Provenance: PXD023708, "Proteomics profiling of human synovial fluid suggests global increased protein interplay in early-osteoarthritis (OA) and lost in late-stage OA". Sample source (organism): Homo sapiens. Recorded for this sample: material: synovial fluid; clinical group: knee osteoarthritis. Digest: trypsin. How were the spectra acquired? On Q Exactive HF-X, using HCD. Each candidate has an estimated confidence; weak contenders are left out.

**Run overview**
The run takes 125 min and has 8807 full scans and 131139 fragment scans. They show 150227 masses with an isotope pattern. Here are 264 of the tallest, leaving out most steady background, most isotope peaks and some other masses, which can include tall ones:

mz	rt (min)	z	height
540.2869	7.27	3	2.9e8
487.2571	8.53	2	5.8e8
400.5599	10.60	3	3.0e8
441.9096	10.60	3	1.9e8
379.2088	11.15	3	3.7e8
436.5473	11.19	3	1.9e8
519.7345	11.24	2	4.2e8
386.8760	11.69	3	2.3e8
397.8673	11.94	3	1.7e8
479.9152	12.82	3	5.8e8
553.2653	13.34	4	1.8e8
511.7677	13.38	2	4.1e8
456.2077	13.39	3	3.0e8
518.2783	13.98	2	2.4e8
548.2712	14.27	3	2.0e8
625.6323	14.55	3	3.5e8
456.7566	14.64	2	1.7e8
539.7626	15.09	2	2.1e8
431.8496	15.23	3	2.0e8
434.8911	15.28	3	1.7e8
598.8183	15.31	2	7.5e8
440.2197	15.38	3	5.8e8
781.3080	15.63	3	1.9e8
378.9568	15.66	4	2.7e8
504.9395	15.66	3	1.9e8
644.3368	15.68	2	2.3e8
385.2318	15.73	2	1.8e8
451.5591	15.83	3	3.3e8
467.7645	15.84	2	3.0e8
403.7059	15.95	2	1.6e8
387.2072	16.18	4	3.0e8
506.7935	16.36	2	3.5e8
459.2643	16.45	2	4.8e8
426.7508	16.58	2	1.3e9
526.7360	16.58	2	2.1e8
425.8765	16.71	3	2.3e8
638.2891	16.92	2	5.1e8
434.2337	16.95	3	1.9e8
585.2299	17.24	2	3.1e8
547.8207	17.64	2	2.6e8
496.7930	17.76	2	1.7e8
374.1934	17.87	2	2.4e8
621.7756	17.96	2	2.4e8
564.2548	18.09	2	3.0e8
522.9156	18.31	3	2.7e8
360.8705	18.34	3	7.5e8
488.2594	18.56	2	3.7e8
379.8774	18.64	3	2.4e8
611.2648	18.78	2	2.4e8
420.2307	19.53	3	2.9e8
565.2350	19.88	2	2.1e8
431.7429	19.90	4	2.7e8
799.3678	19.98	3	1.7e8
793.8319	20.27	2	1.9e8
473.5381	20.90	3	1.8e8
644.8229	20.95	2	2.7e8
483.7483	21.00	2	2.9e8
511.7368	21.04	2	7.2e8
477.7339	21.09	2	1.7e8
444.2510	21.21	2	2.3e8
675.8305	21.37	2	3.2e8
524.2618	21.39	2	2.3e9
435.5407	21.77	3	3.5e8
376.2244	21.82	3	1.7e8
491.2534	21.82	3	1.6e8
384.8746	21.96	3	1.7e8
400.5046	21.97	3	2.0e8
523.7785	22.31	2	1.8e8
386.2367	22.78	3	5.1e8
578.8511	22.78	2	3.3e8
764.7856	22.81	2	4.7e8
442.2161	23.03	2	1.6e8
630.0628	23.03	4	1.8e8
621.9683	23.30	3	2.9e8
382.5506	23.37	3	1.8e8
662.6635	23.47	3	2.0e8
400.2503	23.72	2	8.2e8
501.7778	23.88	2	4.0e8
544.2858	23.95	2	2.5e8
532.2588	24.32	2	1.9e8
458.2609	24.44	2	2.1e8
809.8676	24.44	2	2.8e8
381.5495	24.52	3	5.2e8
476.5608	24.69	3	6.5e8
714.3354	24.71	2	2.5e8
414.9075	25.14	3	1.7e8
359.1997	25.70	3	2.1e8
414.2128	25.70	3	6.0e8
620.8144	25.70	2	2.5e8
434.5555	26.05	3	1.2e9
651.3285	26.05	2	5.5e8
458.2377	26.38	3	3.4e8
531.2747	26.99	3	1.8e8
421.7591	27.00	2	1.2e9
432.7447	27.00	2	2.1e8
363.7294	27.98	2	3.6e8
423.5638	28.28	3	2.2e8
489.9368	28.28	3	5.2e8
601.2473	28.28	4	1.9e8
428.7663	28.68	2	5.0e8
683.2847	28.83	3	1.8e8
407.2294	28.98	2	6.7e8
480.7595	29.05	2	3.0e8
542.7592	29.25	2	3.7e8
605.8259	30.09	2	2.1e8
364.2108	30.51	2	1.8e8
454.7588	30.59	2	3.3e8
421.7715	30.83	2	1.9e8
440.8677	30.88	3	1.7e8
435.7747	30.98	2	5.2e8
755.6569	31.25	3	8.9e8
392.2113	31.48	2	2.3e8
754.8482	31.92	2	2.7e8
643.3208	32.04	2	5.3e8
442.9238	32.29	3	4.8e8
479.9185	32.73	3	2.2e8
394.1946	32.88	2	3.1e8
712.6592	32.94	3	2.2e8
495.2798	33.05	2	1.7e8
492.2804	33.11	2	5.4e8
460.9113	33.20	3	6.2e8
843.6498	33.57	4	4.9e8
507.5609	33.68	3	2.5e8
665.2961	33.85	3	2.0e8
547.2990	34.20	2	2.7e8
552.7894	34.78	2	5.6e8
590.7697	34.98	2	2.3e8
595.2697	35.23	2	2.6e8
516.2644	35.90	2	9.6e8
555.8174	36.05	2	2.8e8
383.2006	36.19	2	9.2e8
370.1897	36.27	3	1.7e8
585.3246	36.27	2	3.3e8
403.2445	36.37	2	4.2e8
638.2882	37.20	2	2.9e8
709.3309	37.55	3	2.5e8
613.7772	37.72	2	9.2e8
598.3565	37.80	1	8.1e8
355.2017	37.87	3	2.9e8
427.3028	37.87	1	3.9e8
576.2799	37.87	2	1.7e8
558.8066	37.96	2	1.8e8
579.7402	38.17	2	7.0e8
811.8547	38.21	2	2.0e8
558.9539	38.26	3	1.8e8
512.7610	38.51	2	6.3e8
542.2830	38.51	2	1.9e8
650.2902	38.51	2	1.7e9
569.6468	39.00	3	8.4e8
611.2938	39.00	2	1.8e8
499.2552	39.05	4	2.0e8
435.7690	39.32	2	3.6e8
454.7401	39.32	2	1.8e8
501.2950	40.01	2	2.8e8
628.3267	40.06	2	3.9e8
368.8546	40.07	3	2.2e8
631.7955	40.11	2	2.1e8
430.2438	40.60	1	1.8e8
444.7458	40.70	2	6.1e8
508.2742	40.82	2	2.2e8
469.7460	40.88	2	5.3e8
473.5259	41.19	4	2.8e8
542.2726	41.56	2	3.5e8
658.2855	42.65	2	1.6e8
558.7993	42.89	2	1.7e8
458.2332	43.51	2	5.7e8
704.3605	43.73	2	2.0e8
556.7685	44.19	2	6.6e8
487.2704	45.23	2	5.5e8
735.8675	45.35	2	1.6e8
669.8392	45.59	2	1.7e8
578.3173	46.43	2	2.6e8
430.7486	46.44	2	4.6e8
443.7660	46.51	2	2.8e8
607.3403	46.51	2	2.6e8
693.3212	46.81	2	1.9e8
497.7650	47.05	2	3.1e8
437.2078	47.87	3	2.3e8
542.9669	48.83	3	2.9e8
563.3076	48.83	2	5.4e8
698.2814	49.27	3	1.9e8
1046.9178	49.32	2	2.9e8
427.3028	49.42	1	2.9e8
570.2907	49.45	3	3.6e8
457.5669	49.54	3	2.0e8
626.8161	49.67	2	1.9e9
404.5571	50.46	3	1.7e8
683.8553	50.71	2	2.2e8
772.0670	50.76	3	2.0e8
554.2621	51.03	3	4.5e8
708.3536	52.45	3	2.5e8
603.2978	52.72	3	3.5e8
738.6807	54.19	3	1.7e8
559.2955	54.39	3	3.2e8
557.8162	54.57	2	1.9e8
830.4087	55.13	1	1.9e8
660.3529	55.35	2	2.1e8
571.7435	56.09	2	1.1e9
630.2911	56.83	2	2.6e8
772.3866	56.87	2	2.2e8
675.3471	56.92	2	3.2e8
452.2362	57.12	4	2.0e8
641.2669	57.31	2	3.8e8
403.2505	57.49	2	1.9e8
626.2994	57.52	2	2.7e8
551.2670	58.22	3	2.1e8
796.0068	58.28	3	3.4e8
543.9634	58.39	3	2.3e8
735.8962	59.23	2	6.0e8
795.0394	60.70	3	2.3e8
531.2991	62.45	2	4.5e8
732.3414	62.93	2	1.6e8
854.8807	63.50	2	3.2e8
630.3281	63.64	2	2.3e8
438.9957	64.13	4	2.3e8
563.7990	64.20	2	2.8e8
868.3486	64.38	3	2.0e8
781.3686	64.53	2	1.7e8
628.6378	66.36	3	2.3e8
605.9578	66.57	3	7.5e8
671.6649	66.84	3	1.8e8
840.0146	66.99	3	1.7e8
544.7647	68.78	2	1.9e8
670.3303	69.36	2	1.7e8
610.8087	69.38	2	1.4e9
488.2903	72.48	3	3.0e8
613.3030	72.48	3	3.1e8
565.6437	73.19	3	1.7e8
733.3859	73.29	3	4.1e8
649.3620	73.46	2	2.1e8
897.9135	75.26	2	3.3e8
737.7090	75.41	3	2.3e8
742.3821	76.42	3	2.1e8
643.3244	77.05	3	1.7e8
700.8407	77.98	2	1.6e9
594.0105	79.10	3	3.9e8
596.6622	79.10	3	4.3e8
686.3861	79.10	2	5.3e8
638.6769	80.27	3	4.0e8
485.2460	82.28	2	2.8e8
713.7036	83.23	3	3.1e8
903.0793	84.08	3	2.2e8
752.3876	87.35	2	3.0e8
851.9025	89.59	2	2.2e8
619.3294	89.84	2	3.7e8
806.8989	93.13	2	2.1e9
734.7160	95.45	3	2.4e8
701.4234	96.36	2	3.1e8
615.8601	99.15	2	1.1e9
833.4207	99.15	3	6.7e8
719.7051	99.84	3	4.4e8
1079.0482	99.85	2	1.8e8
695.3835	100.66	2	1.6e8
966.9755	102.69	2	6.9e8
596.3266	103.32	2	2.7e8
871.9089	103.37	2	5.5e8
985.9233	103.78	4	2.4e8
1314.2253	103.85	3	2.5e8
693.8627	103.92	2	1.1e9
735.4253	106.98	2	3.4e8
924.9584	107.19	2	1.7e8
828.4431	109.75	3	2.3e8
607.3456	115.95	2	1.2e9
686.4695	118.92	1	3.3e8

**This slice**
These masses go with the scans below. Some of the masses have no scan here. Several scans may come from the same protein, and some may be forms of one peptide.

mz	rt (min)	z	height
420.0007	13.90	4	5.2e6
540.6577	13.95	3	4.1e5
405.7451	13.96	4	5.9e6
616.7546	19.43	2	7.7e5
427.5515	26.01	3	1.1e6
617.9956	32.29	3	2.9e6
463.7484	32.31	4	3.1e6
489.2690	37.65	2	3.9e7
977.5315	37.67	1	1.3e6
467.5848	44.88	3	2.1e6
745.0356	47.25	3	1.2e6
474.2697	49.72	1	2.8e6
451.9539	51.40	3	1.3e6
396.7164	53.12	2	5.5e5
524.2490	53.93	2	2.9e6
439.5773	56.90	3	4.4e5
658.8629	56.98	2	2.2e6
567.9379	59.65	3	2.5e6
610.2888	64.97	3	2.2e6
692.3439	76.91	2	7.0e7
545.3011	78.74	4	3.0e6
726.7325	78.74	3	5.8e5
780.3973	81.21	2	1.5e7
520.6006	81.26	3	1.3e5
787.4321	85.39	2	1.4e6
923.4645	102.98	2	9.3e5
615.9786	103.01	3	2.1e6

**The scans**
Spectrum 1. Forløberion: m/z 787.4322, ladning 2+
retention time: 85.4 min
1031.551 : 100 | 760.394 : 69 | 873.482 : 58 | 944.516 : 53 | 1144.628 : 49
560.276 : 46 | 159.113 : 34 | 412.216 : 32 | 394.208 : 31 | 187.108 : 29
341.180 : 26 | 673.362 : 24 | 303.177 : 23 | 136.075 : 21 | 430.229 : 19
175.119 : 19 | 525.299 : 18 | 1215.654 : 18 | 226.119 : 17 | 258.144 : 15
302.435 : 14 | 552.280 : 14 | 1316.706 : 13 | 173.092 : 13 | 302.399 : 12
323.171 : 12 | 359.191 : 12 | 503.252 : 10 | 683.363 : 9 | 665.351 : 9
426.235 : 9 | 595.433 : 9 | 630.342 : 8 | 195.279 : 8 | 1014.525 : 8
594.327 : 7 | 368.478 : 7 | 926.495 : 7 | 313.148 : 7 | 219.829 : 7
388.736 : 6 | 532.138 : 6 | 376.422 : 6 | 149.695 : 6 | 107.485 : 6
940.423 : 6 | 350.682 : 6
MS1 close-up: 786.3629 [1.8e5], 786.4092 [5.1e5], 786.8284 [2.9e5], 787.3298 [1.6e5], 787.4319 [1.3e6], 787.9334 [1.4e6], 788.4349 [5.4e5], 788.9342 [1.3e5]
Potential peptides:
1. SVATALSALSLGAEQR, probability 99%
From: Pigment epithelium-derived factor (SERPINF1, P36955)
Peak labels:
- y(1), 175.119
- y(2), 303.177
- y(4), 503.252
- y(5), 560.276
- y(6), 673.362
- y(7), 760.394
- y(8), 873.482
- y(9), 944.516
- y(10), 1031.551
- y(11), 1144.628
- y(12), 1215.654
- y(13), 1316.706
- b(2), 187.108
- b(3), 258.144
- b(4), 359.191
- b(5), 430.229
- b(7), 630.342
- y(9)-H2O, 926.495
- y(10)-NH3, 1014.525
- b(4)-H2O, 341.180
- b(5)-H2O, 412.216
- b(6)-H2O, 525.299
- b(8)-H2O, 683.363
- a(2), 159.113
- int(AT), 173.092

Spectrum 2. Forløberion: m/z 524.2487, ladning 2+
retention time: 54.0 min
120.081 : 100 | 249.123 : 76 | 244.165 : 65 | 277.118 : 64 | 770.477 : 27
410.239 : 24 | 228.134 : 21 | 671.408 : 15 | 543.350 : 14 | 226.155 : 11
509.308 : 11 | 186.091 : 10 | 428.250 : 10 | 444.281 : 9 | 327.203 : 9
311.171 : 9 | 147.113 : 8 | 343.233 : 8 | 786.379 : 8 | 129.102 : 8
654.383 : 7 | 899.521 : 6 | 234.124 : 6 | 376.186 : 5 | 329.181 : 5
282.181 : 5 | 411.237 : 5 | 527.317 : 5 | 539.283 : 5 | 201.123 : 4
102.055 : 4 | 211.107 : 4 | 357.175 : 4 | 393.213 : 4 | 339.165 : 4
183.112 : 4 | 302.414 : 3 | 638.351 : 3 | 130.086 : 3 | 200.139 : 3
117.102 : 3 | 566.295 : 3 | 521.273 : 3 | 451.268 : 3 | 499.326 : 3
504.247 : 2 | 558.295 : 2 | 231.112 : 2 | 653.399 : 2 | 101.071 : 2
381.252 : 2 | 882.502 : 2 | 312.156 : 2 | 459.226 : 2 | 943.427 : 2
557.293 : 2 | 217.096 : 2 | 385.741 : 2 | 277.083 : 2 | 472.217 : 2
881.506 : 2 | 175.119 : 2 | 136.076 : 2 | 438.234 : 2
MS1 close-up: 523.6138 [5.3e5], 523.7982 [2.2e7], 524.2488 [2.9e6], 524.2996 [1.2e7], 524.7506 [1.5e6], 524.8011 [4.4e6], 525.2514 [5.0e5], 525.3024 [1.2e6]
Potential peptides:
1. NFGYDLYR, probability 40%
From: Pigment epithelium-derived factor (SERPINF1, P36955), if the peptide is right
Peak labels:
- y(1), 175.119
- y(3), 451.268
- y(4), 566.295
- y(6), 786.379
- a(2), 234.124
- immonium F, 120.081
- immonium Y, 136.076

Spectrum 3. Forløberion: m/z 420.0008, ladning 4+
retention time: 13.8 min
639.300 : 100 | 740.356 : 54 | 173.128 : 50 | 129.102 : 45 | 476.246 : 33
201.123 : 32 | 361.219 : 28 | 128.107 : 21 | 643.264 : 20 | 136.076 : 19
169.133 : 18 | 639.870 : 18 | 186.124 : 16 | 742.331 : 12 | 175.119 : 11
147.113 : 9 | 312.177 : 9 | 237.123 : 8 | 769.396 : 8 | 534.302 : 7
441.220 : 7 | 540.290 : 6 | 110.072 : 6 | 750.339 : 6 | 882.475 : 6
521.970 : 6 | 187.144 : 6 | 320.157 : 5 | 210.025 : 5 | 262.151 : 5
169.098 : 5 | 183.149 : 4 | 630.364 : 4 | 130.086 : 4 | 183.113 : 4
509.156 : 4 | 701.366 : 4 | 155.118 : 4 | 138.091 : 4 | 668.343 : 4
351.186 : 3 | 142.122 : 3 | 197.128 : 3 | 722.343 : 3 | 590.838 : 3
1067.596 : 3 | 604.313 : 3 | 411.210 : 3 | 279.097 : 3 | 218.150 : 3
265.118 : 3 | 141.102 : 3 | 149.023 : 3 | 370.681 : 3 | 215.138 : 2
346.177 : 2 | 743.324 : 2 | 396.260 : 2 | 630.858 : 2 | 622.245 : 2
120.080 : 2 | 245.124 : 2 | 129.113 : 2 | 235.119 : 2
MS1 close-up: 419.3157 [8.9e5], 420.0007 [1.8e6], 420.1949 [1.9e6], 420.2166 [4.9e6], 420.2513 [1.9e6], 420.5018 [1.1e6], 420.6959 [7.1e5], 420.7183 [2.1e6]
Potential peptides:
1. ITGKPIK[+57.0215]LTQVEHR, probability 40%
From: Pigment epithelium-derived factor (SERPINF1, P36955), if the peptide is right
Peak labels:
- y(1), 175.119
- y(2), 312.177
- y(3), 441.220
- y(4), 540.290
- y(5), 668.343
- y(6), 769.396
- y(7), 882.475
- y(8), 1067.596
- y(8)++, 534.302
- y(9)++, 590.838
- y(13)+++, 521.970
- b(2), 215.138
- y(10)-H2O++, 630.364
- y(10)-NH3++, 630.858
- b(2)-H2O, 197.128
- a(2), 187.144
- immonium H, 110.072
- immonium R, 129.113

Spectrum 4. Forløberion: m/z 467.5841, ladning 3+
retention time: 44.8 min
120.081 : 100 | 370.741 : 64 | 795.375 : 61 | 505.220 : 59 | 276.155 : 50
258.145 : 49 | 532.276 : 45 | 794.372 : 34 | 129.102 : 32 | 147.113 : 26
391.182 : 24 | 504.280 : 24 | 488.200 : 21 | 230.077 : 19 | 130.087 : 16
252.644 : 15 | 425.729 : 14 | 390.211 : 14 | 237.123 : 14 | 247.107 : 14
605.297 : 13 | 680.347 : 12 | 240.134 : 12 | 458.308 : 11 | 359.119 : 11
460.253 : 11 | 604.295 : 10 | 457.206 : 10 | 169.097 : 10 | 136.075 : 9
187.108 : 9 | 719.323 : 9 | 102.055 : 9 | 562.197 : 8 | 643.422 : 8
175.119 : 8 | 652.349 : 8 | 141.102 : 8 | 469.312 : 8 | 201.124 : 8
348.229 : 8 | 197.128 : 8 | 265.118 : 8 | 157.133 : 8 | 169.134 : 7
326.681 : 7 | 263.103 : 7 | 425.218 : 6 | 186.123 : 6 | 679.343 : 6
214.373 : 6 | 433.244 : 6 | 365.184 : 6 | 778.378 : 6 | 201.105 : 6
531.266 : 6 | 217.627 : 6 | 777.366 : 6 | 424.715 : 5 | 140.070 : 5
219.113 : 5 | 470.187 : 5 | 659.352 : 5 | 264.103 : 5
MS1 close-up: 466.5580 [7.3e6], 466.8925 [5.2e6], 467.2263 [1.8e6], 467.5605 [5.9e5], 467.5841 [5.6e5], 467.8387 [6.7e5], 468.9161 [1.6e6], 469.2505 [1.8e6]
Potential peptides:
1. VPMMSDPK[+57.0215]AVLR, probability 40%
From: Pigment epithelium-derived factor (SERPINF1, P36955), if the peptide is right
Peak labels:
- y(1), 175.119
- y(4), 458.308
- y(5), 643.422
- y(6)++, 370.741
- b(2), 197.128
- a(2), 169.134

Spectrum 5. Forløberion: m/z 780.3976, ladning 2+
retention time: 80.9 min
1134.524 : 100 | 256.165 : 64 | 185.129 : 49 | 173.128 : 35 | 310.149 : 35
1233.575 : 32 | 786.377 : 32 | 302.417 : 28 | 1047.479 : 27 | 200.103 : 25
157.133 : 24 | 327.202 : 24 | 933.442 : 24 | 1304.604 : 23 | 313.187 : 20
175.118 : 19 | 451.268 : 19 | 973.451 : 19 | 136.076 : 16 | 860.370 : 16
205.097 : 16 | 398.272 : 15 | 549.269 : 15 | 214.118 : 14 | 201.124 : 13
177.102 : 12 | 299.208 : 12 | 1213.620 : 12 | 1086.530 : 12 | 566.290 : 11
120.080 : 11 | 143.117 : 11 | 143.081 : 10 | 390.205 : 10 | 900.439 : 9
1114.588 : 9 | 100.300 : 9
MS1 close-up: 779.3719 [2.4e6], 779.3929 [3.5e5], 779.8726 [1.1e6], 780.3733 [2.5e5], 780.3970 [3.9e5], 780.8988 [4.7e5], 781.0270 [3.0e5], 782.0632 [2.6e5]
Potential peptides:
1. LAAAVSNFGYDLYR, probability 99%
From: Pigment epithelium-derived factor (SERPINF1, P36955)
Peak labels:
- y(1), 175.118
- y(3), 451.268
- y(4), 566.290
- y(6), 786.377
- y(7), 933.442
- y(8), 1047.479
- y(9), 1134.524
- y(10), 1233.575
- y(11), 1304.604
- b(2), 185.129
- b(3), 256.165
- b(4), 327.202
- y(4)-NH3, 549.269
- a(2), 157.133
- a(4), 299.208
- int(AA), 143.081
- int(FG-CO), 177.102
- int(FG), 205.097
- int(AAA), 214.118
- int(AAAV), 313.187
- immonium F, 120.080
- immonium Y, 136.076

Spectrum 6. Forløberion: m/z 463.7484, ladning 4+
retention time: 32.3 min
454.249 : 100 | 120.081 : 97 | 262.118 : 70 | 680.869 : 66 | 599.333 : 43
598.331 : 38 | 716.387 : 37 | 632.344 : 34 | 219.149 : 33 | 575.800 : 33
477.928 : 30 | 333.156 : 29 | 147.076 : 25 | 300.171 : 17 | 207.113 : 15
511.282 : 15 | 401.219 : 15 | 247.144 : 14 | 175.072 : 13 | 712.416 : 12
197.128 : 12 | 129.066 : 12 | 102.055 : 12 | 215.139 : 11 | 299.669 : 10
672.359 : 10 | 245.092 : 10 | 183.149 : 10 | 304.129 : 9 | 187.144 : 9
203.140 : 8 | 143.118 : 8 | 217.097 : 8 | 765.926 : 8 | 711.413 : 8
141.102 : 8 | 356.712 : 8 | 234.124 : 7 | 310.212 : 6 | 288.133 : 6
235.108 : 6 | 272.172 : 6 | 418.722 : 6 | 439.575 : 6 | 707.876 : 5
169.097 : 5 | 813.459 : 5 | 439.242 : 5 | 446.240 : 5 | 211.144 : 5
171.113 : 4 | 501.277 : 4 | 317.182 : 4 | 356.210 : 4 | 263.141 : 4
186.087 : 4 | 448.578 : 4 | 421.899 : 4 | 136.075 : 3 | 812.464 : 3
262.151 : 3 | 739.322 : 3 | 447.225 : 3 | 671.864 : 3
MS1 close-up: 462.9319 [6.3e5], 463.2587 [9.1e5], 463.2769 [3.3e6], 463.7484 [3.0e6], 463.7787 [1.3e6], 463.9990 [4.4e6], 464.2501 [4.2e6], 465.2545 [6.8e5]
Potential peptides:
1. SSFVAPLEK[+57.0215]SYGTRPR, probability 75%
From: Pigment epithelium-derived factor (SERPINF1, P36955), if the peptide is right
Peak labels:
- y(2), 272.172
- y(7)++, 418.722
- y(8)++, 511.282
- y(9)++, 575.800
- y(10)++, 632.344
- y(10)+++, 421.899
- y(11)++, 680.869
- y(11)+++, 454.249
- y(12)++, 716.387
- y(12)+++, 477.928
- y(13)++, 765.926
- b(2), 175.072
- y(11)-H2O++, 671.864
- y(11)-NH3++, 672.359
- y(12)-NH3++, 707.876
- b(3)-H2O, 304.129
- a(2), 147.076
- int(AP-CO), 141.102
- int(VA-CO), 143.118
- int(AP), 169.097
- int(VA), 171.113
- int(PL-CO), 183.149
- int(SF-CO), 207.113
- int(PL), 211.144
- int(SF-H2O), 217.097
- int(FV-CO), 219.149
- int(SF), 235.108
- int(FV), 247.144
- immonium E, 102.055
- immonium F, 120.081
- immonium Y, 136.075

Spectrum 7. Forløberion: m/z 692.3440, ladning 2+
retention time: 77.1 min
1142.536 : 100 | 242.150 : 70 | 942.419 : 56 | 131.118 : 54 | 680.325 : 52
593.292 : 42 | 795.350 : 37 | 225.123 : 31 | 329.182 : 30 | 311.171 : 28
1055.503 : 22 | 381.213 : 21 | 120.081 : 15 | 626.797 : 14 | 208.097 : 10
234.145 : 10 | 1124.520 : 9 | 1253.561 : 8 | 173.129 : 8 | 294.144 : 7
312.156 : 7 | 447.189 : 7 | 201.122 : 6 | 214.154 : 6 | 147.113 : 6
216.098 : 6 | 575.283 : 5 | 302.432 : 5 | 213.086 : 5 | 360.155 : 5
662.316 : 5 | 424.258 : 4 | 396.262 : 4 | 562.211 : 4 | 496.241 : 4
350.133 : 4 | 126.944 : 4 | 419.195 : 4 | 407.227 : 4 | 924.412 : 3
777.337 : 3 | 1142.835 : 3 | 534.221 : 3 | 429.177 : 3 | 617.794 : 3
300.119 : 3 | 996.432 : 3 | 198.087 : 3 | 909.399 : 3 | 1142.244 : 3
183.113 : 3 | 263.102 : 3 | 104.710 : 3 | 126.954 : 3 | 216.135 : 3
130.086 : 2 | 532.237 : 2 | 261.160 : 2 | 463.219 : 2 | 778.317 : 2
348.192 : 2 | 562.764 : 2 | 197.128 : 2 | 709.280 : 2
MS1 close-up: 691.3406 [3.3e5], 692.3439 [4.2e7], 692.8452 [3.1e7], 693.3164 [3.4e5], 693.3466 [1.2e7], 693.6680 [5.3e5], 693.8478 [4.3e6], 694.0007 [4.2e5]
Potential peptides:
1. LQSLFDSPDFSK, probability 99%
From: Pigment epithelium-derived factor (SERPINF1, P36955)
Peak labels:
- y(1), 147.113
- y(2), 234.145
- y(3), 381.213
- y(4), 496.241
- y(5), 593.292
- y(6), 680.325
- y(7), 795.350
- y(8), 942.419
- y(9), 1055.503
- y(10), 1142.536
- b(2), 242.150
- b(3), 329.182
- y(1)-NH3, 130.086
- y(2)-H2O, 216.135
- y(5)-H2O, 575.283
- y(6)-H2O, 662.316
- y(7)-H2O, 777.337
- y(7)-NH3, 778.317
- y(8)-H2O, 924.412
- y(10)-H2O, 1124.520
- y(10)-H2O++, 562.764
- y(11)-NH3, 1253.561
- y(11)-H2O++, 626.797
- b(2)-NH3, 225.123
- b(3)-H2O, 311.171
- b(3)-NH3, 312.156
- b(4)-H2O, 424.258
- a(2), 214.154
- int(SL-CO), 173.129
- int(SL-H2O), 183.113
- int(QS-H2O), 198.087
- int(SL), 201.122
- int(PD), 213.086
- int(QS), 216.098
- int(LF), 261.160
- int(FD), 263.102
- int(DSP), 300.119
- int(SLF), 348.192
- int(FDS), 350.133
- int(PDF), 360.155
- int(FDSP), 447.189
- int(SLFD), 463.219
- immonium F, 120.081

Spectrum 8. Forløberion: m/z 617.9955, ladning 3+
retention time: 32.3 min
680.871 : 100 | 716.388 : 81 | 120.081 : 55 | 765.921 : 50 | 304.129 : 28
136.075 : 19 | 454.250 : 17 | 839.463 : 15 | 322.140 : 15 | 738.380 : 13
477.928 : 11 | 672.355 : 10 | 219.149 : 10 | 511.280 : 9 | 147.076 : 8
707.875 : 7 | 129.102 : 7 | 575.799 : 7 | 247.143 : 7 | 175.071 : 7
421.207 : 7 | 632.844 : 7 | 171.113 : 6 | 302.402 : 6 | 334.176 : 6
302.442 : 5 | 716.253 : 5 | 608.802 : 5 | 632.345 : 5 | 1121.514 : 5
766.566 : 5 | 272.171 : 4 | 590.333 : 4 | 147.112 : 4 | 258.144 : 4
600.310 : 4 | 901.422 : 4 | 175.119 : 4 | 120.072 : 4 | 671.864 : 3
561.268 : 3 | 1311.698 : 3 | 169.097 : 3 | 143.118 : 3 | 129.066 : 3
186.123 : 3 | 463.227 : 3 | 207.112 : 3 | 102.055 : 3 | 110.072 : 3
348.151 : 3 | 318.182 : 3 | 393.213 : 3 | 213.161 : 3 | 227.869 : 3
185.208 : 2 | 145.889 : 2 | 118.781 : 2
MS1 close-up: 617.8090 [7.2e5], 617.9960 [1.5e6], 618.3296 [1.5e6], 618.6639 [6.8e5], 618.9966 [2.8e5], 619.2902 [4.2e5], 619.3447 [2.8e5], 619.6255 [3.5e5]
Potential peptides:
1. SSFVAPLEK[+57.0215]SYGTRPR, probability 65%
From: Pigment epithelium-derived factor (SERPINF1, P36955), if the peptide is right
Peak labels:
- y(1), 175.119
- y(2), 272.171
- y(8)++, 511.280
- y(9)++, 575.799
- y(10)++, 632.345
- y(11)++, 680.871
- y(12)++, 716.388
- y(13)++, 765.921
- y(14)++, 839.463
- b(2), 175.071
- b(3), 322.140
- b(4), 421.207
- y(11)-H2O++, 671.864
- y(11)-NH3++, 672.355
- y(12)-NH3++, 707.875
- b(3)-H2O, 304.129
- a(2), 147.076
- a(4), 393.213
- int(VA-CO), 143.118
- int(AP), 169.097
- int(VA), 171.113
- int(FV-CO), 219.149
- int(FV), 247.143
- int(FVA), 318.182
- int(SFV), 334.176
- immonium E, 102.055
- immonium F, 120.081
- immonium Y, 136.075
- y(10)++ 13C, 632.844

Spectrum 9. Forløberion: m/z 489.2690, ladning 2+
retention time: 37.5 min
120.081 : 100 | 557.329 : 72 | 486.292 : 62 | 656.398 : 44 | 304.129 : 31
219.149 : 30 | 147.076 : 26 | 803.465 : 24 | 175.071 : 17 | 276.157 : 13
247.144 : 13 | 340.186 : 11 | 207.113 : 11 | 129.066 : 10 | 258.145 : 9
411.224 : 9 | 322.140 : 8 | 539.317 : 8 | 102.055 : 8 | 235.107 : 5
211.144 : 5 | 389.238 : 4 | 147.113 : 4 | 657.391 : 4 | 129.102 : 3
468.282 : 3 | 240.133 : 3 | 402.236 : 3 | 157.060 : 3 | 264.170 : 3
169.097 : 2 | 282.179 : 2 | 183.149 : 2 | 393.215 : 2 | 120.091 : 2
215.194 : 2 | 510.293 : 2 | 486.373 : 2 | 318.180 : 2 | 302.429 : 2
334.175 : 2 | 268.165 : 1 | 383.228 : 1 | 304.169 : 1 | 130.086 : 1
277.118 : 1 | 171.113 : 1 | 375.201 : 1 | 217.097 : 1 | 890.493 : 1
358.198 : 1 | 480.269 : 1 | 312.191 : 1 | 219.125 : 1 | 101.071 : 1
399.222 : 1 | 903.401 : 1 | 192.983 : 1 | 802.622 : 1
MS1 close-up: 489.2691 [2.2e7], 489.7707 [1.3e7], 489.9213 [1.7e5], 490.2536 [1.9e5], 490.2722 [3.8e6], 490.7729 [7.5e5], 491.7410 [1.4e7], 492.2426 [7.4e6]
Potential peptides:
1. SSFVAPLEK, probability 99%
From: Pigment epithelium-derived factor (SERPINF1, P36955)
Peak labels:
- y(1), 147.113
- y(2), 276.157
- y(3), 389.238
- y(4), 486.292
- y(5), 557.329
- y(6), 656.398
- y(7), 803.465
- y(7)++, 402.236
- y(8), 890.493
- b(2), 175.071
- b(3), 322.140
- y(1)-H2O, 129.102
- y(1)-NH3, 130.086
- y(2)-H2O, 258.145
- y(4)-H2O, 468.282
- y(5)-H2O, 539.317
- b(2)-H2O, 157.060
- b(3)-H2O, 304.129
- a(2), 147.076
- int(AP), 169.097
- int(VA), 171.113
- int(PL-CO), 183.149
- int(SF-CO), 207.113
- int(PL), 211.144
- int(SF-H2O), 217.097
- int(FV-CO), 219.149
- int(SF), 235.107
- int(FV), 247.144
- int(VAP), 268.165
- int(APL), 282.179
- int(FVA), 318.180
- int(SFV), 334.175
- int(PLE), 340.186
- int(APLE), 411.224
- immonium E, 102.055
- immonium F, 120.081

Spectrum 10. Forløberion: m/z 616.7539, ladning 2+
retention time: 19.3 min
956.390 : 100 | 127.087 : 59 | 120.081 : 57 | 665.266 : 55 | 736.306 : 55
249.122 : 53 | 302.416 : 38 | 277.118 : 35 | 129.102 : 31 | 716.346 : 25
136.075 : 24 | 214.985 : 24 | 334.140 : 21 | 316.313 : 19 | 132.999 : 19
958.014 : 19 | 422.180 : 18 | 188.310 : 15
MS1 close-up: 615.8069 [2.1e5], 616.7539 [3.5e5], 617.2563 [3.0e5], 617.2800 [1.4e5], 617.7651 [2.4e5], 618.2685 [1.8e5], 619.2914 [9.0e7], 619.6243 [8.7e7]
Potential peptides:
1. FEGYAGADC[+57.0215]SR, probability 99%
From: Tenascin (TNC, P24821)
Peak labels:
- y(3), 422.180
- y(6), 665.266
- y(7), 736.306
- y(9), 956.390
- b(2), 277.118
- b(3), 334.140
- a(2), 249.122
- immonium F, 120.081
- immonium Y, 136.075

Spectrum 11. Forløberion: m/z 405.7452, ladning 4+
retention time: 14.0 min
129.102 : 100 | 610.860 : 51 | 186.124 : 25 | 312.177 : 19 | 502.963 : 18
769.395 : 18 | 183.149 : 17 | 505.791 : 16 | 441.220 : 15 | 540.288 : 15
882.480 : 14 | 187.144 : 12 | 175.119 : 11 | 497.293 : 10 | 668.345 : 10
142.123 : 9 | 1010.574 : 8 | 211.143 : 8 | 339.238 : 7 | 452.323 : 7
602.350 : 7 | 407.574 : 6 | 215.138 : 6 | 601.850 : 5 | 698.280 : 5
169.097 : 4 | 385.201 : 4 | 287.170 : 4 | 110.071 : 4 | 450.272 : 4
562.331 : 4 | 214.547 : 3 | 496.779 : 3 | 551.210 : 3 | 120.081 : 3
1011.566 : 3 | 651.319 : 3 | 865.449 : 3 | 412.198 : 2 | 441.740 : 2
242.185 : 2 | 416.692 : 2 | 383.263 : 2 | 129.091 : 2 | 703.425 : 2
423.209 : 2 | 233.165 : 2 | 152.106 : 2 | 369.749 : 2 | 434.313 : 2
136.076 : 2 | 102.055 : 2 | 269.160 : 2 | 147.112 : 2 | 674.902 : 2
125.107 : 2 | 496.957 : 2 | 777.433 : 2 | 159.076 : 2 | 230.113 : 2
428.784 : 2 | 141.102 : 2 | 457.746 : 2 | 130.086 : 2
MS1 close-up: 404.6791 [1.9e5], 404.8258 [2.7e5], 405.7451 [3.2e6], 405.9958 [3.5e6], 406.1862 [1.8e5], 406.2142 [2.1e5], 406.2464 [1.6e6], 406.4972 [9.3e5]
Potential peptides:
1. ITGKPIKLTQVEHR, probability 99%
From: Pigment epithelium-derived factor (SERPINF1, P36955)
Peak labels:
- y(1), 175.119
- y(2), 312.177
- y(3), 441.220
- y(4), 540.288
- y(5), 668.345
- y(6), 769.395
- y(6)++, 385.201
- y(7), 882.480
- y(7)++, 441.740
- y(8), 1010.574
- y(8)++, 505.791
- y(9)++, 562.331
- y(10)++, 610.860
- y(10)+++, 407.574
- y(11)++, 674.902
- y(11)+++, 450.272
- y(12)++, 703.425
- y(13)+++, 502.963
- b(2), 215.138
- b(7)++, 369.749
- y(3)-H2O, 423.209
- y(5)-NH3, 651.319
- y(7)-NH3, 865.449
- y(8)-H2O++, 496.779
- y(10)-H2O++, 601.850
- y(10)-NH3++, 602.350
- a(2), 187.144
- int(TG), 159.076
- int(PI-CO), 183.149
- int(GK), 186.124
- int(PI), 211.143
- int(TQ), 230.113
- int(IK), 242.185
- int(TGK-H2O), 269.160
- int(TGK), 287.170
- int(KPI), 339.238
- int(PIKL), 452.323
- immonium E, 102.055
- immonium H, 110.071

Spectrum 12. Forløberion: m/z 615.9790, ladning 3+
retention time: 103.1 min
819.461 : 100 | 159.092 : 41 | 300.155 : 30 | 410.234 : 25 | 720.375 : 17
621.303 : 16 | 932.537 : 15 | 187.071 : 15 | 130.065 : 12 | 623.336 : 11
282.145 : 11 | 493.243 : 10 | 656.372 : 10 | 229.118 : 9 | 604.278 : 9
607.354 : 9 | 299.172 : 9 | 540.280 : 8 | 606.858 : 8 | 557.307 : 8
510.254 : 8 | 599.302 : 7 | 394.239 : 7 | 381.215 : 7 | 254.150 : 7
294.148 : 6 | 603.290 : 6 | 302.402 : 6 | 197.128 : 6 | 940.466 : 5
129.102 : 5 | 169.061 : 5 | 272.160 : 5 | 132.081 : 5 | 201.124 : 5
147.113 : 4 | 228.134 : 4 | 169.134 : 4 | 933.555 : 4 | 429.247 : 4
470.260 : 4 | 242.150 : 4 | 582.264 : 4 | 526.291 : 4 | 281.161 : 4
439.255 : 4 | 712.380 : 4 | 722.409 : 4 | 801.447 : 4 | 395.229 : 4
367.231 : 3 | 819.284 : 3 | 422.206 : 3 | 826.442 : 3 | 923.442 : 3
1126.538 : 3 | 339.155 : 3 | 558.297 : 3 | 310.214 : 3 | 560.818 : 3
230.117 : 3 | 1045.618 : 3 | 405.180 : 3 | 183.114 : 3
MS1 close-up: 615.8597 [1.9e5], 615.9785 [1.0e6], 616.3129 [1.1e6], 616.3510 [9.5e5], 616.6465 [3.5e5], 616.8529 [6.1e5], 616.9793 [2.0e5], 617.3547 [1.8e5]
Potential peptides:
1. LDLQEINNWVQAQM[+15.9949]K, probability 99%
From: Pigment epithelium-derived factor (SERPINF1, P36955)
Peak labels:
- y(1), 147.113
- y(2), 294.148
- y(3), 422.206
- y(4), 493.243
- y(5), 621.303
- y(6), 720.375
- b(2), 229.118
- b(4), 470.260
- b(5), 599.302
- b(6), 712.380
- b(7), 826.442
- b(8), 940.466
- b(9), 1126.538
- y(1)-H2O, 129.102
- y(3)-NH3, 405.180
- y(4)-CH4SO, 429.247
- y(5)-CH4SO, 557.307
- y(5)-NH3, 604.278
- y(6)-CH4SO, 656.372
- b(8)-NH3, 923.442
- a(2), 201.124
- immonium W, 159.092
Probably mixed in: QGLLPVLESFK, 2+, precursor 615.86. Ions: b(3) 299.172, y(3) 381.215, y(4) 510.254, y(5) 623.336, y(6) 722.409, y(7) 819.461, y(8) 932.537

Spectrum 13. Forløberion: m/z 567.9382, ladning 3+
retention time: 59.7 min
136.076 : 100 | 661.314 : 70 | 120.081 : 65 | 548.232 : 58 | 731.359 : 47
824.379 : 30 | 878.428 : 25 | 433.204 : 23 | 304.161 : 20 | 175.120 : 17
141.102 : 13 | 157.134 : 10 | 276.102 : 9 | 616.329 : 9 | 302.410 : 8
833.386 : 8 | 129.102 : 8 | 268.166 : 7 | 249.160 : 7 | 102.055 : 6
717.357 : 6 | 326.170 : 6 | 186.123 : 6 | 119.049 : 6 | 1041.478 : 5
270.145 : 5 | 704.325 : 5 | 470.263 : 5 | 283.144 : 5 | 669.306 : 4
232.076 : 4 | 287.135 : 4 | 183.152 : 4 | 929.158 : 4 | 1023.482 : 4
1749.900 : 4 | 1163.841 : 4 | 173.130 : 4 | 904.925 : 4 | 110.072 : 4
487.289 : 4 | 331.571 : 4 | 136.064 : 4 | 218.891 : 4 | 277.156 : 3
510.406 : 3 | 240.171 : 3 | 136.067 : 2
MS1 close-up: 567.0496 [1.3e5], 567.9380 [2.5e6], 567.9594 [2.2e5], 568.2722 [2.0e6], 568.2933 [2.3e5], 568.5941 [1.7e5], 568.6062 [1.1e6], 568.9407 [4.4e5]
Potential peptides:
1. K[+57.0215]TSLEDFYLDEER, probability 75%
2. [+57.0215]-KTSLEDFYLDEER, probability 15%
The peaks do not settle the modification site.
From: Pigment epithelium-derived factor (SERPINF1, P36955)
Peak labels (best match):
- y(1), 175.120
- y(2), 304.161
- y(3), 433.204
- y(4), 548.232
- y(5), 661.314
- y(6), 824.379
- b(4), 487.289
- b(5), 616.329
- b(6), 731.359
- b(7), 878.428
- b(8), 1041.478
- y(2)-NH3, 287.135
- b(2)-NH3, 270.145
- b(4)-NH3, 470.263
- b(8)-H2O, 1023.482
- int(YL-CO), 249.160
- int(YL), 277.156
- immonium E, 102.055
- immonium F, 120.081
- immonium Y, 136.076

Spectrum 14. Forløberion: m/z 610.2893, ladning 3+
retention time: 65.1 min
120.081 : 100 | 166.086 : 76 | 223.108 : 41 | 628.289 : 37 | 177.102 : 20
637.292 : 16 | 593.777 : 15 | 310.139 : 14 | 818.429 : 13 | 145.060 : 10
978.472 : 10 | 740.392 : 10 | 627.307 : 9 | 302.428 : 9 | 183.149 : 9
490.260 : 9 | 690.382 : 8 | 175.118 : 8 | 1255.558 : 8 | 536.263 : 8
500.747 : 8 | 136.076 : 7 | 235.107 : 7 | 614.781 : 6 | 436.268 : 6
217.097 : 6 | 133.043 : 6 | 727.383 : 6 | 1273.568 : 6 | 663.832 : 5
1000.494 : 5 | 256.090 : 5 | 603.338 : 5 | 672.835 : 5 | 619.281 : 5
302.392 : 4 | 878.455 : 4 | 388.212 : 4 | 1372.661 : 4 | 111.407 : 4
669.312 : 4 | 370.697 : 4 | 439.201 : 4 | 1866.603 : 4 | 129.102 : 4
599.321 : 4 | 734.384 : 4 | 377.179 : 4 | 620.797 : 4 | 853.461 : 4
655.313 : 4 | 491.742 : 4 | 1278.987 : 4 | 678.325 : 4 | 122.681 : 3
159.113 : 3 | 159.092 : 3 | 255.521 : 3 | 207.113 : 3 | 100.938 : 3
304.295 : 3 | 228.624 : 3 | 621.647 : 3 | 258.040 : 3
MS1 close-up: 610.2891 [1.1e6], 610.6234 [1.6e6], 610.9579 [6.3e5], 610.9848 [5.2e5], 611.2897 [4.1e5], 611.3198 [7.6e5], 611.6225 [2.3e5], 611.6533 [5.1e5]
Potential peptides:
1. KGHIYQGSEADSVFSGF, probability 99%
From: Complement C1q subcomponent subunit A (C1QA, P02745)
Peak labels:
- y(1), 166.086
- y(2), 223.108
- y(3), 310.139
- b(4), 436.268
- b(5), 599.321
- b(6), 727.383
- b(9), 1000.494
- b(9)++, 500.747
- b(10)++, 536.263
- b(11)++, 593.777
- b(12), 1273.568
- b(12)++, 637.292
- b(13), 1372.661
- y(4)-H2O, 439.201
- b(9)-H2O++, 491.742
- b(12)-H2O, 1255.558
- b(12)-H2O++, 628.289
- b(13)-NH3++, 678.325
- int(GS), 145.060
- int(FS-CO), 207.113
- int(FS-H2O), 217.097
- int(FS), 235.107
- immonium F, 120.081
- immonium Y, 136.076

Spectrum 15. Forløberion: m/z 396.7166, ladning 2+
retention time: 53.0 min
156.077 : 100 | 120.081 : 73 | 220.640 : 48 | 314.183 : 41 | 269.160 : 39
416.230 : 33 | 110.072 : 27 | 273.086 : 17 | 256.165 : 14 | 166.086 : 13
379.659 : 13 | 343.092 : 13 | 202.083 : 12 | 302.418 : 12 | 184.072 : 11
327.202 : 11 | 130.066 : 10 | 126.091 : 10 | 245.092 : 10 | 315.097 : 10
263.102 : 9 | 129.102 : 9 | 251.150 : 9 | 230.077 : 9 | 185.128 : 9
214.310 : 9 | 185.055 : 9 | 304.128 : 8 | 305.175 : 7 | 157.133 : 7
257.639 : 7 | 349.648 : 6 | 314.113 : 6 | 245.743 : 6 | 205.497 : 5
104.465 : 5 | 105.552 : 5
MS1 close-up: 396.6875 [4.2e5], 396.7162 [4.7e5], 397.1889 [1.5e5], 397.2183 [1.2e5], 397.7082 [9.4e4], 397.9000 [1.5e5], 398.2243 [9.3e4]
Potential peptides:
1. LAAAVSNF, probability 50%
From: Pigment epithelium-derived factor (SERPINF1, P36955), if the peptide is right
Peak labels:
- y(1), 166.086
- b(2), 185.128
- b(3), 256.165
- b(4), 327.202
- y(2)-NH3, 263.102
- a(2), 157.133
- immonium F, 120.081

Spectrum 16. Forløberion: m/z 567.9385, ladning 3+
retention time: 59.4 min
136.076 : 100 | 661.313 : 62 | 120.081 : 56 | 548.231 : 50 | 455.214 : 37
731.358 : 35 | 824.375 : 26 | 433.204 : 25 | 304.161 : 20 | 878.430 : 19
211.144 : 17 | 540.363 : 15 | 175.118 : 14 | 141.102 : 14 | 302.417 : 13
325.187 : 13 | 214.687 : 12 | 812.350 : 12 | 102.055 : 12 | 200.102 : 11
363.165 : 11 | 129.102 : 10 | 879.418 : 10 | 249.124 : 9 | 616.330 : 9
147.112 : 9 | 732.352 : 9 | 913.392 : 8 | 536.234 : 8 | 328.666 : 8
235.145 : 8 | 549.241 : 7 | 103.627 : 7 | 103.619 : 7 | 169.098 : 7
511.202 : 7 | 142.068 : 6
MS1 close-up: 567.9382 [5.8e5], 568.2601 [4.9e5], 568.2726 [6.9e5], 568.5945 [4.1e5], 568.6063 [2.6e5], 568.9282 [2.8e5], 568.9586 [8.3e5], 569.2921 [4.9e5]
Potential peptides:
1. K[+57.0215]TSLEDFYLDEER, probability 50%
2. KTSLE[+57.0215]DFYLDEER, probability 15%
3. [+57.0215]-KTSLEDFYLDEER, probability 10%
The peaks do not settle the modification site.
From: Pigment epithelium-derived factor (SERPINF1, P36955), if the peptide is right
Peak labels (best match):
- y(1), 175.118
- y(2), 304.161
- y(3), 433.204
- y(4), 548.231
- y(5), 661.313
- y(6), 824.375
- b(5), 616.330
- b(6), 731.358
- b(7), 878.430
- b(4)-H2O++, 235.145
- immonium E, 102.055
- immonium F, 120.081
- immonium Y, 136.076

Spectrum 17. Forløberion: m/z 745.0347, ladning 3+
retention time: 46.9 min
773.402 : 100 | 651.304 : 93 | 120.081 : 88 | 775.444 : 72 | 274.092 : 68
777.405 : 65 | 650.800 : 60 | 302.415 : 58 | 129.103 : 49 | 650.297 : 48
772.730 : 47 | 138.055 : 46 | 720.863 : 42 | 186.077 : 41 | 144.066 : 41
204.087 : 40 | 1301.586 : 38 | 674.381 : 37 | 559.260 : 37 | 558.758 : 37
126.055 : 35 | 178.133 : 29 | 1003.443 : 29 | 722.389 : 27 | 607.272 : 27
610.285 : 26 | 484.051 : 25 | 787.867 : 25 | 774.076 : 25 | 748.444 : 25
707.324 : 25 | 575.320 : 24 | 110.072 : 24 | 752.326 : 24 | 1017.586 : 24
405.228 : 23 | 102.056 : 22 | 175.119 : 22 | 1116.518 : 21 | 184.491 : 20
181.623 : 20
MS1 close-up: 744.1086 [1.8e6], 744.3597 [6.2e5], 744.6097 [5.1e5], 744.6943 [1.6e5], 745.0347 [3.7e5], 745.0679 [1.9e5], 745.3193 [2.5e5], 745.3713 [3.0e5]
Potential peptides: no peptide assigned

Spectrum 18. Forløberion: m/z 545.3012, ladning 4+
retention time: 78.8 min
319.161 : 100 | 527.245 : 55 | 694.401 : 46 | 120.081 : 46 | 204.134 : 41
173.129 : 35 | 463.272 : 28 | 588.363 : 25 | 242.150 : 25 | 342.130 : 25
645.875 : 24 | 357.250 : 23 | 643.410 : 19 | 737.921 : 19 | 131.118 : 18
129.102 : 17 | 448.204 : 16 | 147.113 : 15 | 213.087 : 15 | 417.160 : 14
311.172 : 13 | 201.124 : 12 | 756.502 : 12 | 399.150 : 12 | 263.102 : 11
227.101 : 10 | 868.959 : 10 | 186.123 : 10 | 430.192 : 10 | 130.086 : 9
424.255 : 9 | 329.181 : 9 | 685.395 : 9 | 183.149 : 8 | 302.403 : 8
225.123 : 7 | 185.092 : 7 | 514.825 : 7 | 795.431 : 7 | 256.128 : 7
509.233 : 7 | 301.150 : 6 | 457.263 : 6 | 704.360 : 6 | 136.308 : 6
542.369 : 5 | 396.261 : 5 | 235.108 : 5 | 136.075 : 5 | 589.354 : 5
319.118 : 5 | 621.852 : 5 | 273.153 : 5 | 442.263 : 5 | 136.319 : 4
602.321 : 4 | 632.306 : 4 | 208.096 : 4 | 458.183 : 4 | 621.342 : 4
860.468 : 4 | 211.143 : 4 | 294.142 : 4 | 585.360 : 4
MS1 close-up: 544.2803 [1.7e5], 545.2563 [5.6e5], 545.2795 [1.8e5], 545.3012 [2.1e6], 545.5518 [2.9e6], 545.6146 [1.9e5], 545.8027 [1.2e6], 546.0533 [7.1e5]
Compared with scan 7, the neutral mass is about 794.50 Da heavier. Shared peaks include that scan's b(2), b(3) and y(1).
Potential peptides:
1. LQSLFDSPDFSK[+57.0215]ITGKPIK, probability 75%
From: Pigment epithelium-derived factor (SERPINF1, P36955), if the peptide is right
Peak labels:
- y(1), 147.113
- y(3), 357.250
- y(5), 542.369
- y(6), 643.410
- y(7), 756.502
- y(9)++, 514.825
- y(10)++, 588.363
- y(11)++, 645.875
- y(12)++, 694.401
- y(12)+++, 463.272
- y(13)++, 737.921
- y(14)++, 795.431
- y(15)++, 868.959
- b(2), 242.150
- b(3), 329.181
- b(4), 442.263
- b(6), 704.360
- y(1)-H2O, 129.102
- y(1)-NH3, 130.086
- y(12)-H2O++, 685.395
- b(2)-NH3, 225.123
- b(3)-H2O, 311.172
- b(4)-H2O, 424.255
- int(SL-CO), 173.129
- int(PI-CO), 183.149
- int(SP), 185.092
- int(GK), 186.123
- int(SL), 201.124
- int(PI), 211.143
- int(PD), 213.087
- int(FS), 235.108
- int(FD), 263.102
- int(SK[+57.0215]), 273.153
- int(GKPI), 396.261
- int(PDFSK[+57.0215]), 632.306
- immonium F, 120.081

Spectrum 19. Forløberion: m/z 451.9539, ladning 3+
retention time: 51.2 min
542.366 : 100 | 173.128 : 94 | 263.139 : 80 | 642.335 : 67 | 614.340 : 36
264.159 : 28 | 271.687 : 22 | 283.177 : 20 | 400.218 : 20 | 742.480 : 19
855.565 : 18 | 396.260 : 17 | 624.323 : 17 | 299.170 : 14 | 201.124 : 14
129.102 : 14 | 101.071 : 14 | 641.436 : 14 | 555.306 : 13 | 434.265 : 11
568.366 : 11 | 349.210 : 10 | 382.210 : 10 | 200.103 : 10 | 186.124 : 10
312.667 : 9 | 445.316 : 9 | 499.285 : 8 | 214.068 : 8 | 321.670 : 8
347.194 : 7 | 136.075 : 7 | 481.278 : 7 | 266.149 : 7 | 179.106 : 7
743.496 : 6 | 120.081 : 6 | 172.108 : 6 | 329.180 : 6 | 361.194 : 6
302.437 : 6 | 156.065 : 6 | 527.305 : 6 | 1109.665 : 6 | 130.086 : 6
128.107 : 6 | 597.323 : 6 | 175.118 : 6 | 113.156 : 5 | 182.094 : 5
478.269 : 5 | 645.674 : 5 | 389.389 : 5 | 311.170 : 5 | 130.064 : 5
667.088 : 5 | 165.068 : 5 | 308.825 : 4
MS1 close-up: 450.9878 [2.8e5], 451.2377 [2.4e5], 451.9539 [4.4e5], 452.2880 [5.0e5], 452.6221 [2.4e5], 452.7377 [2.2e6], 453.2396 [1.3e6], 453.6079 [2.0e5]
Potential peptides:
1. TVQAVLTVPK[+57.0215]LK, probability 70%
From: Pigment epithelium-derived factor (SERPINF1, P36955), if the peptide is right
Peak labels:
- y(3), 445.316
- y(4), 542.366
- y(4)++, 271.687
- y(5), 641.436
- y(6), 742.480
- y(7), 855.565
- b(2), 201.124
- b(3), 329.180
- b(4), 400.218
- b(5), 499.285
- y(1)-H2O, 129.102
- y(1)-NH3, 130.086
- y(10)-H2O++, 568.366
- b(3)-H2O, 311.170
- b(4)-H2O, 382.210
- b(5)-H2O, 481.278
- a(2), 173.128
- int(QA-CO), 172.108
- int(QA), 200.103
- int(PK[+57.0215]), 283.177
- int(VQA), 299.170
- int(PK[+57.0215]L), 396.260
- immonium Q, 101.071

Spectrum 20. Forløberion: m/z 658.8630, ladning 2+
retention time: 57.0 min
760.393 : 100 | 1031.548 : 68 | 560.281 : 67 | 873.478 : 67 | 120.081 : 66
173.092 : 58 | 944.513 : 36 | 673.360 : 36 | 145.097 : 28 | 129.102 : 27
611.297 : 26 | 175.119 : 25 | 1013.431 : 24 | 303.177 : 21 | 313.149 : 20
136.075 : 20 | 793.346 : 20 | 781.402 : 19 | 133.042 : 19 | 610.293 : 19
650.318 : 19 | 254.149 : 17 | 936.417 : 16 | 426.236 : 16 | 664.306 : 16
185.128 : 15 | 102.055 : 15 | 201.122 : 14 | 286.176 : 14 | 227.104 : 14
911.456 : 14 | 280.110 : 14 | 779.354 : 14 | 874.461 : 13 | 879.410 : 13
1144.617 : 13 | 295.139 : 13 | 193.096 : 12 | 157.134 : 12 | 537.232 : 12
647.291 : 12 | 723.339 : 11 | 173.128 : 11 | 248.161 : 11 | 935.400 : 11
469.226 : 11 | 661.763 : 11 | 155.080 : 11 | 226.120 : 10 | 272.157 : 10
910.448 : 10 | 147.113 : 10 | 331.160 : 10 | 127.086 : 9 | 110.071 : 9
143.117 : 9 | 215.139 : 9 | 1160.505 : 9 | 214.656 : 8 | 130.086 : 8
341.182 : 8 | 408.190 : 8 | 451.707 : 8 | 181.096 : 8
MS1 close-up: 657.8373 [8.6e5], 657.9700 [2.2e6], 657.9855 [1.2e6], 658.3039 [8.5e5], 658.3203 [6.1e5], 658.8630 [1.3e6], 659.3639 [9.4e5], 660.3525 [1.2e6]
Against scan 1, the neutral mass is about 257.14 Da lighter. Shared peaks include that scan's y(1), y(2), y(5), y(6), y(7), y(8), y(9) and y(10). Shifted by that mass: scan 1's b(5) to 173.092 (b(2) here).
Potential peptides:
1. TALSALSLGAEQR, probability 99%
From: Pigment epithelium-derived factor (SERPINF1, P36955)
Peak labels:
- y(1), 175.119
- y(2), 303.177
- y(5), 560.281
- y(6), 673.360
- y(7), 760.393
- y(8), 873.478
- y(9), 944.513
- y(10), 1031.548
- b(2), 173.092
- b(3), 286.176
- b(2)-H2O, 155.080
- b(5)-H2O, 426.236
- a(2), 145.097
- int(AL-CO), 157.134
- int(LS-CO), 173.128
- int(AL), 185.128
- int(LS), 201.122
- immonium E, 102.055

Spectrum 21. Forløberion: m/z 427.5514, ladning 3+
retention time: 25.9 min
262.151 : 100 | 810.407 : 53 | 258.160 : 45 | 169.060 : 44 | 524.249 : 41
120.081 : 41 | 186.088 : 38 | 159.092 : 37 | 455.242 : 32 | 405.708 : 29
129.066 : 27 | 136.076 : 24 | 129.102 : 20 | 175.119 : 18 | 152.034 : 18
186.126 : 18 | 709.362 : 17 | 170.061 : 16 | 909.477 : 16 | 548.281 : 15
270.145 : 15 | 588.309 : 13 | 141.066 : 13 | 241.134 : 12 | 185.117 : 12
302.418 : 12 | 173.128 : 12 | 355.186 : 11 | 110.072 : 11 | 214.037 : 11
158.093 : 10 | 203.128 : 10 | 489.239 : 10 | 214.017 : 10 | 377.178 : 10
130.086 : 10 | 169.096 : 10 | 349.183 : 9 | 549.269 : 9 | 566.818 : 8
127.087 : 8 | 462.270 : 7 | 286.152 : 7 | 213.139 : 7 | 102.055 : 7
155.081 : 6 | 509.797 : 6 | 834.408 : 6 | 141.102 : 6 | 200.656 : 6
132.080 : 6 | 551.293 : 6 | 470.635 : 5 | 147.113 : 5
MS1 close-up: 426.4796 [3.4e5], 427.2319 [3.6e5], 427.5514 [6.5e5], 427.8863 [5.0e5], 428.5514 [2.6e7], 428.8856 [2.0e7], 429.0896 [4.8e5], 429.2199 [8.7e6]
Potential peptides:
1. GQWVTK[+57.0215]FDSR, probability 90%
From: Pigment epithelium-derived factor (SERPINF1, P36955)
Peak labels:
- y(1), 175.119
- y(2), 262.151
- y(3), 377.178
- y(4), 524.249
- y(5), 709.362
- y(5)++, 355.186
- y(6), 810.407
- y(6)++, 405.708
- y(7), 909.477
- y(7)++, 455.242
- y(8)++, 548.281
- b(2), 186.088
- b(2)-NH3, 169.060
- a(2), 158.093
- int(WV-CO), 258.160
- int(WV), 286.152
- int(TK[+57.0215]FD), 549.269
- immonium F, 120.081
- immonium W, 159.092

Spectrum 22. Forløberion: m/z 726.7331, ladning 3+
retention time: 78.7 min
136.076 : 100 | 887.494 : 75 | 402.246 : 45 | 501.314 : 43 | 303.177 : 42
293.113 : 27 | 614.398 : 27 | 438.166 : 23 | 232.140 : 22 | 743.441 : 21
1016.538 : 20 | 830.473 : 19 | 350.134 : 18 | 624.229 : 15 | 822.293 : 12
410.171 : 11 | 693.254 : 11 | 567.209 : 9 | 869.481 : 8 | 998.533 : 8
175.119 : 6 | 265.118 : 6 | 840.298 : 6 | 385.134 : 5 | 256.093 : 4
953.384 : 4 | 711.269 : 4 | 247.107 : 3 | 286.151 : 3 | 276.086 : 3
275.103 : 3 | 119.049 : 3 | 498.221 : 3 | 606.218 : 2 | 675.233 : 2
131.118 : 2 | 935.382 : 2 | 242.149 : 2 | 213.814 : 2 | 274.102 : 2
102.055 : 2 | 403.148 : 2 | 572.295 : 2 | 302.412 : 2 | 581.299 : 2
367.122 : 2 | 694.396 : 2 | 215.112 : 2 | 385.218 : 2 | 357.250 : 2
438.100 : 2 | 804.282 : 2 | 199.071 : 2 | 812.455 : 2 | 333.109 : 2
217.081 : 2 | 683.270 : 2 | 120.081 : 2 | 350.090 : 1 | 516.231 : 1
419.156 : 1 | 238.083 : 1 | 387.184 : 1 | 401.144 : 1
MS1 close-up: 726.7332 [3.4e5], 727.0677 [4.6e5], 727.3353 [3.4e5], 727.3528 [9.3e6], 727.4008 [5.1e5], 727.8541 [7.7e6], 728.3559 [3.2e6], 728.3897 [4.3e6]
Potential peptides: no confident match

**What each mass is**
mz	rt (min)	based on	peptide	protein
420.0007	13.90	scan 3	ITGKPIK[+57.0215]LTQVEHR (only a guess)	SERPINF1, if the peptide is right
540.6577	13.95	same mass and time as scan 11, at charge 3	ITGKPIKLTQVEHR	SERPINF1
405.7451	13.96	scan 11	ITGKPIKLTQVEHR	SERPINF1
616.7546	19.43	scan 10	FEGYAGADC[+57.0215]SR	TNC
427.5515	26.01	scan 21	GQWVTK[+57.0215]FDSR	SERPINF1
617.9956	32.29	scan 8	SSFVAPLEK[+57.0215]SYGTRPR (uncertain)	SERPINF1, if the peptide is right
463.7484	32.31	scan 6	SSFVAPLEK[+57.0215]SYGTRPR (uncertain)	SERPINF1, if the peptide is right
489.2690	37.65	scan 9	SSFVAPLEK	SERPINF1
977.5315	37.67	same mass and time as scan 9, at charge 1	SSFVAPLEK	SERPINF1
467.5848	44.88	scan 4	VPMMSDPK[+57.0215]AVLR (only a guess)	SERPINF1, if the peptide is right
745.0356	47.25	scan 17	unknown	-
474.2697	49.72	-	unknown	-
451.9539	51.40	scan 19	TVQAVLTVPK[+57.0215]LK (uncertain)	SERPINF1, if the peptide is right
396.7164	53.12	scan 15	LAAAVSNF (only a guess)	SERPINF1, if the peptide is right
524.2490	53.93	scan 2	NFGYDLYR (only a guess)	SERPINF1, if the peptide is right
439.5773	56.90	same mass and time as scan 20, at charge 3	TALSALSLGAEQR	SERPINF1
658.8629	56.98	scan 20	TALSALSLGAEQR	SERPINF1
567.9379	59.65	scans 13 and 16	K[+57.0215]TSLEDFYLDEER (site uncertain)	SERPINF1
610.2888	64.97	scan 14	KGHIYQGSEADSVFSGF	C1QA
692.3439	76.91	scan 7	LQSLFDSPDFSK	SERPINF1
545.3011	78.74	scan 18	LQSLFDSPDFSK[+57.0215]ITGKPIK (uncertain)	SERPINF1, if the peptide is right
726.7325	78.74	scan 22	unknown	-
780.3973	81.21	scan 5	LAAAVSNFGYDLYR	SERPINF1
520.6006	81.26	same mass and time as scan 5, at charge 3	LAAAVSNFGYDLYR	SERPINF1
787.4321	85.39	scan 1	SVATALSALSLGAEQR	SERPINF1
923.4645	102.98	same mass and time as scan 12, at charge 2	LDLQEINNWVQAQM[+15.9949]K	SERPINF1
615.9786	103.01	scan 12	LDLQEINNWVQAQM[+15.9949]K	SERPINF1

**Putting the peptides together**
- Scans 1, 5, 7, 9, 11, 12, 13, 20 and 21: 9 peptides of Pigment epithelium-derived factor (SERPINF1, P36955). These scans cover residues 54-67, 84-99, 152-160, 175-189, 215-237 and 334-359 of its 418 residues. Scans 2, 3, 4, 6, 8, 15, 16, 18 and 19 may belong here too.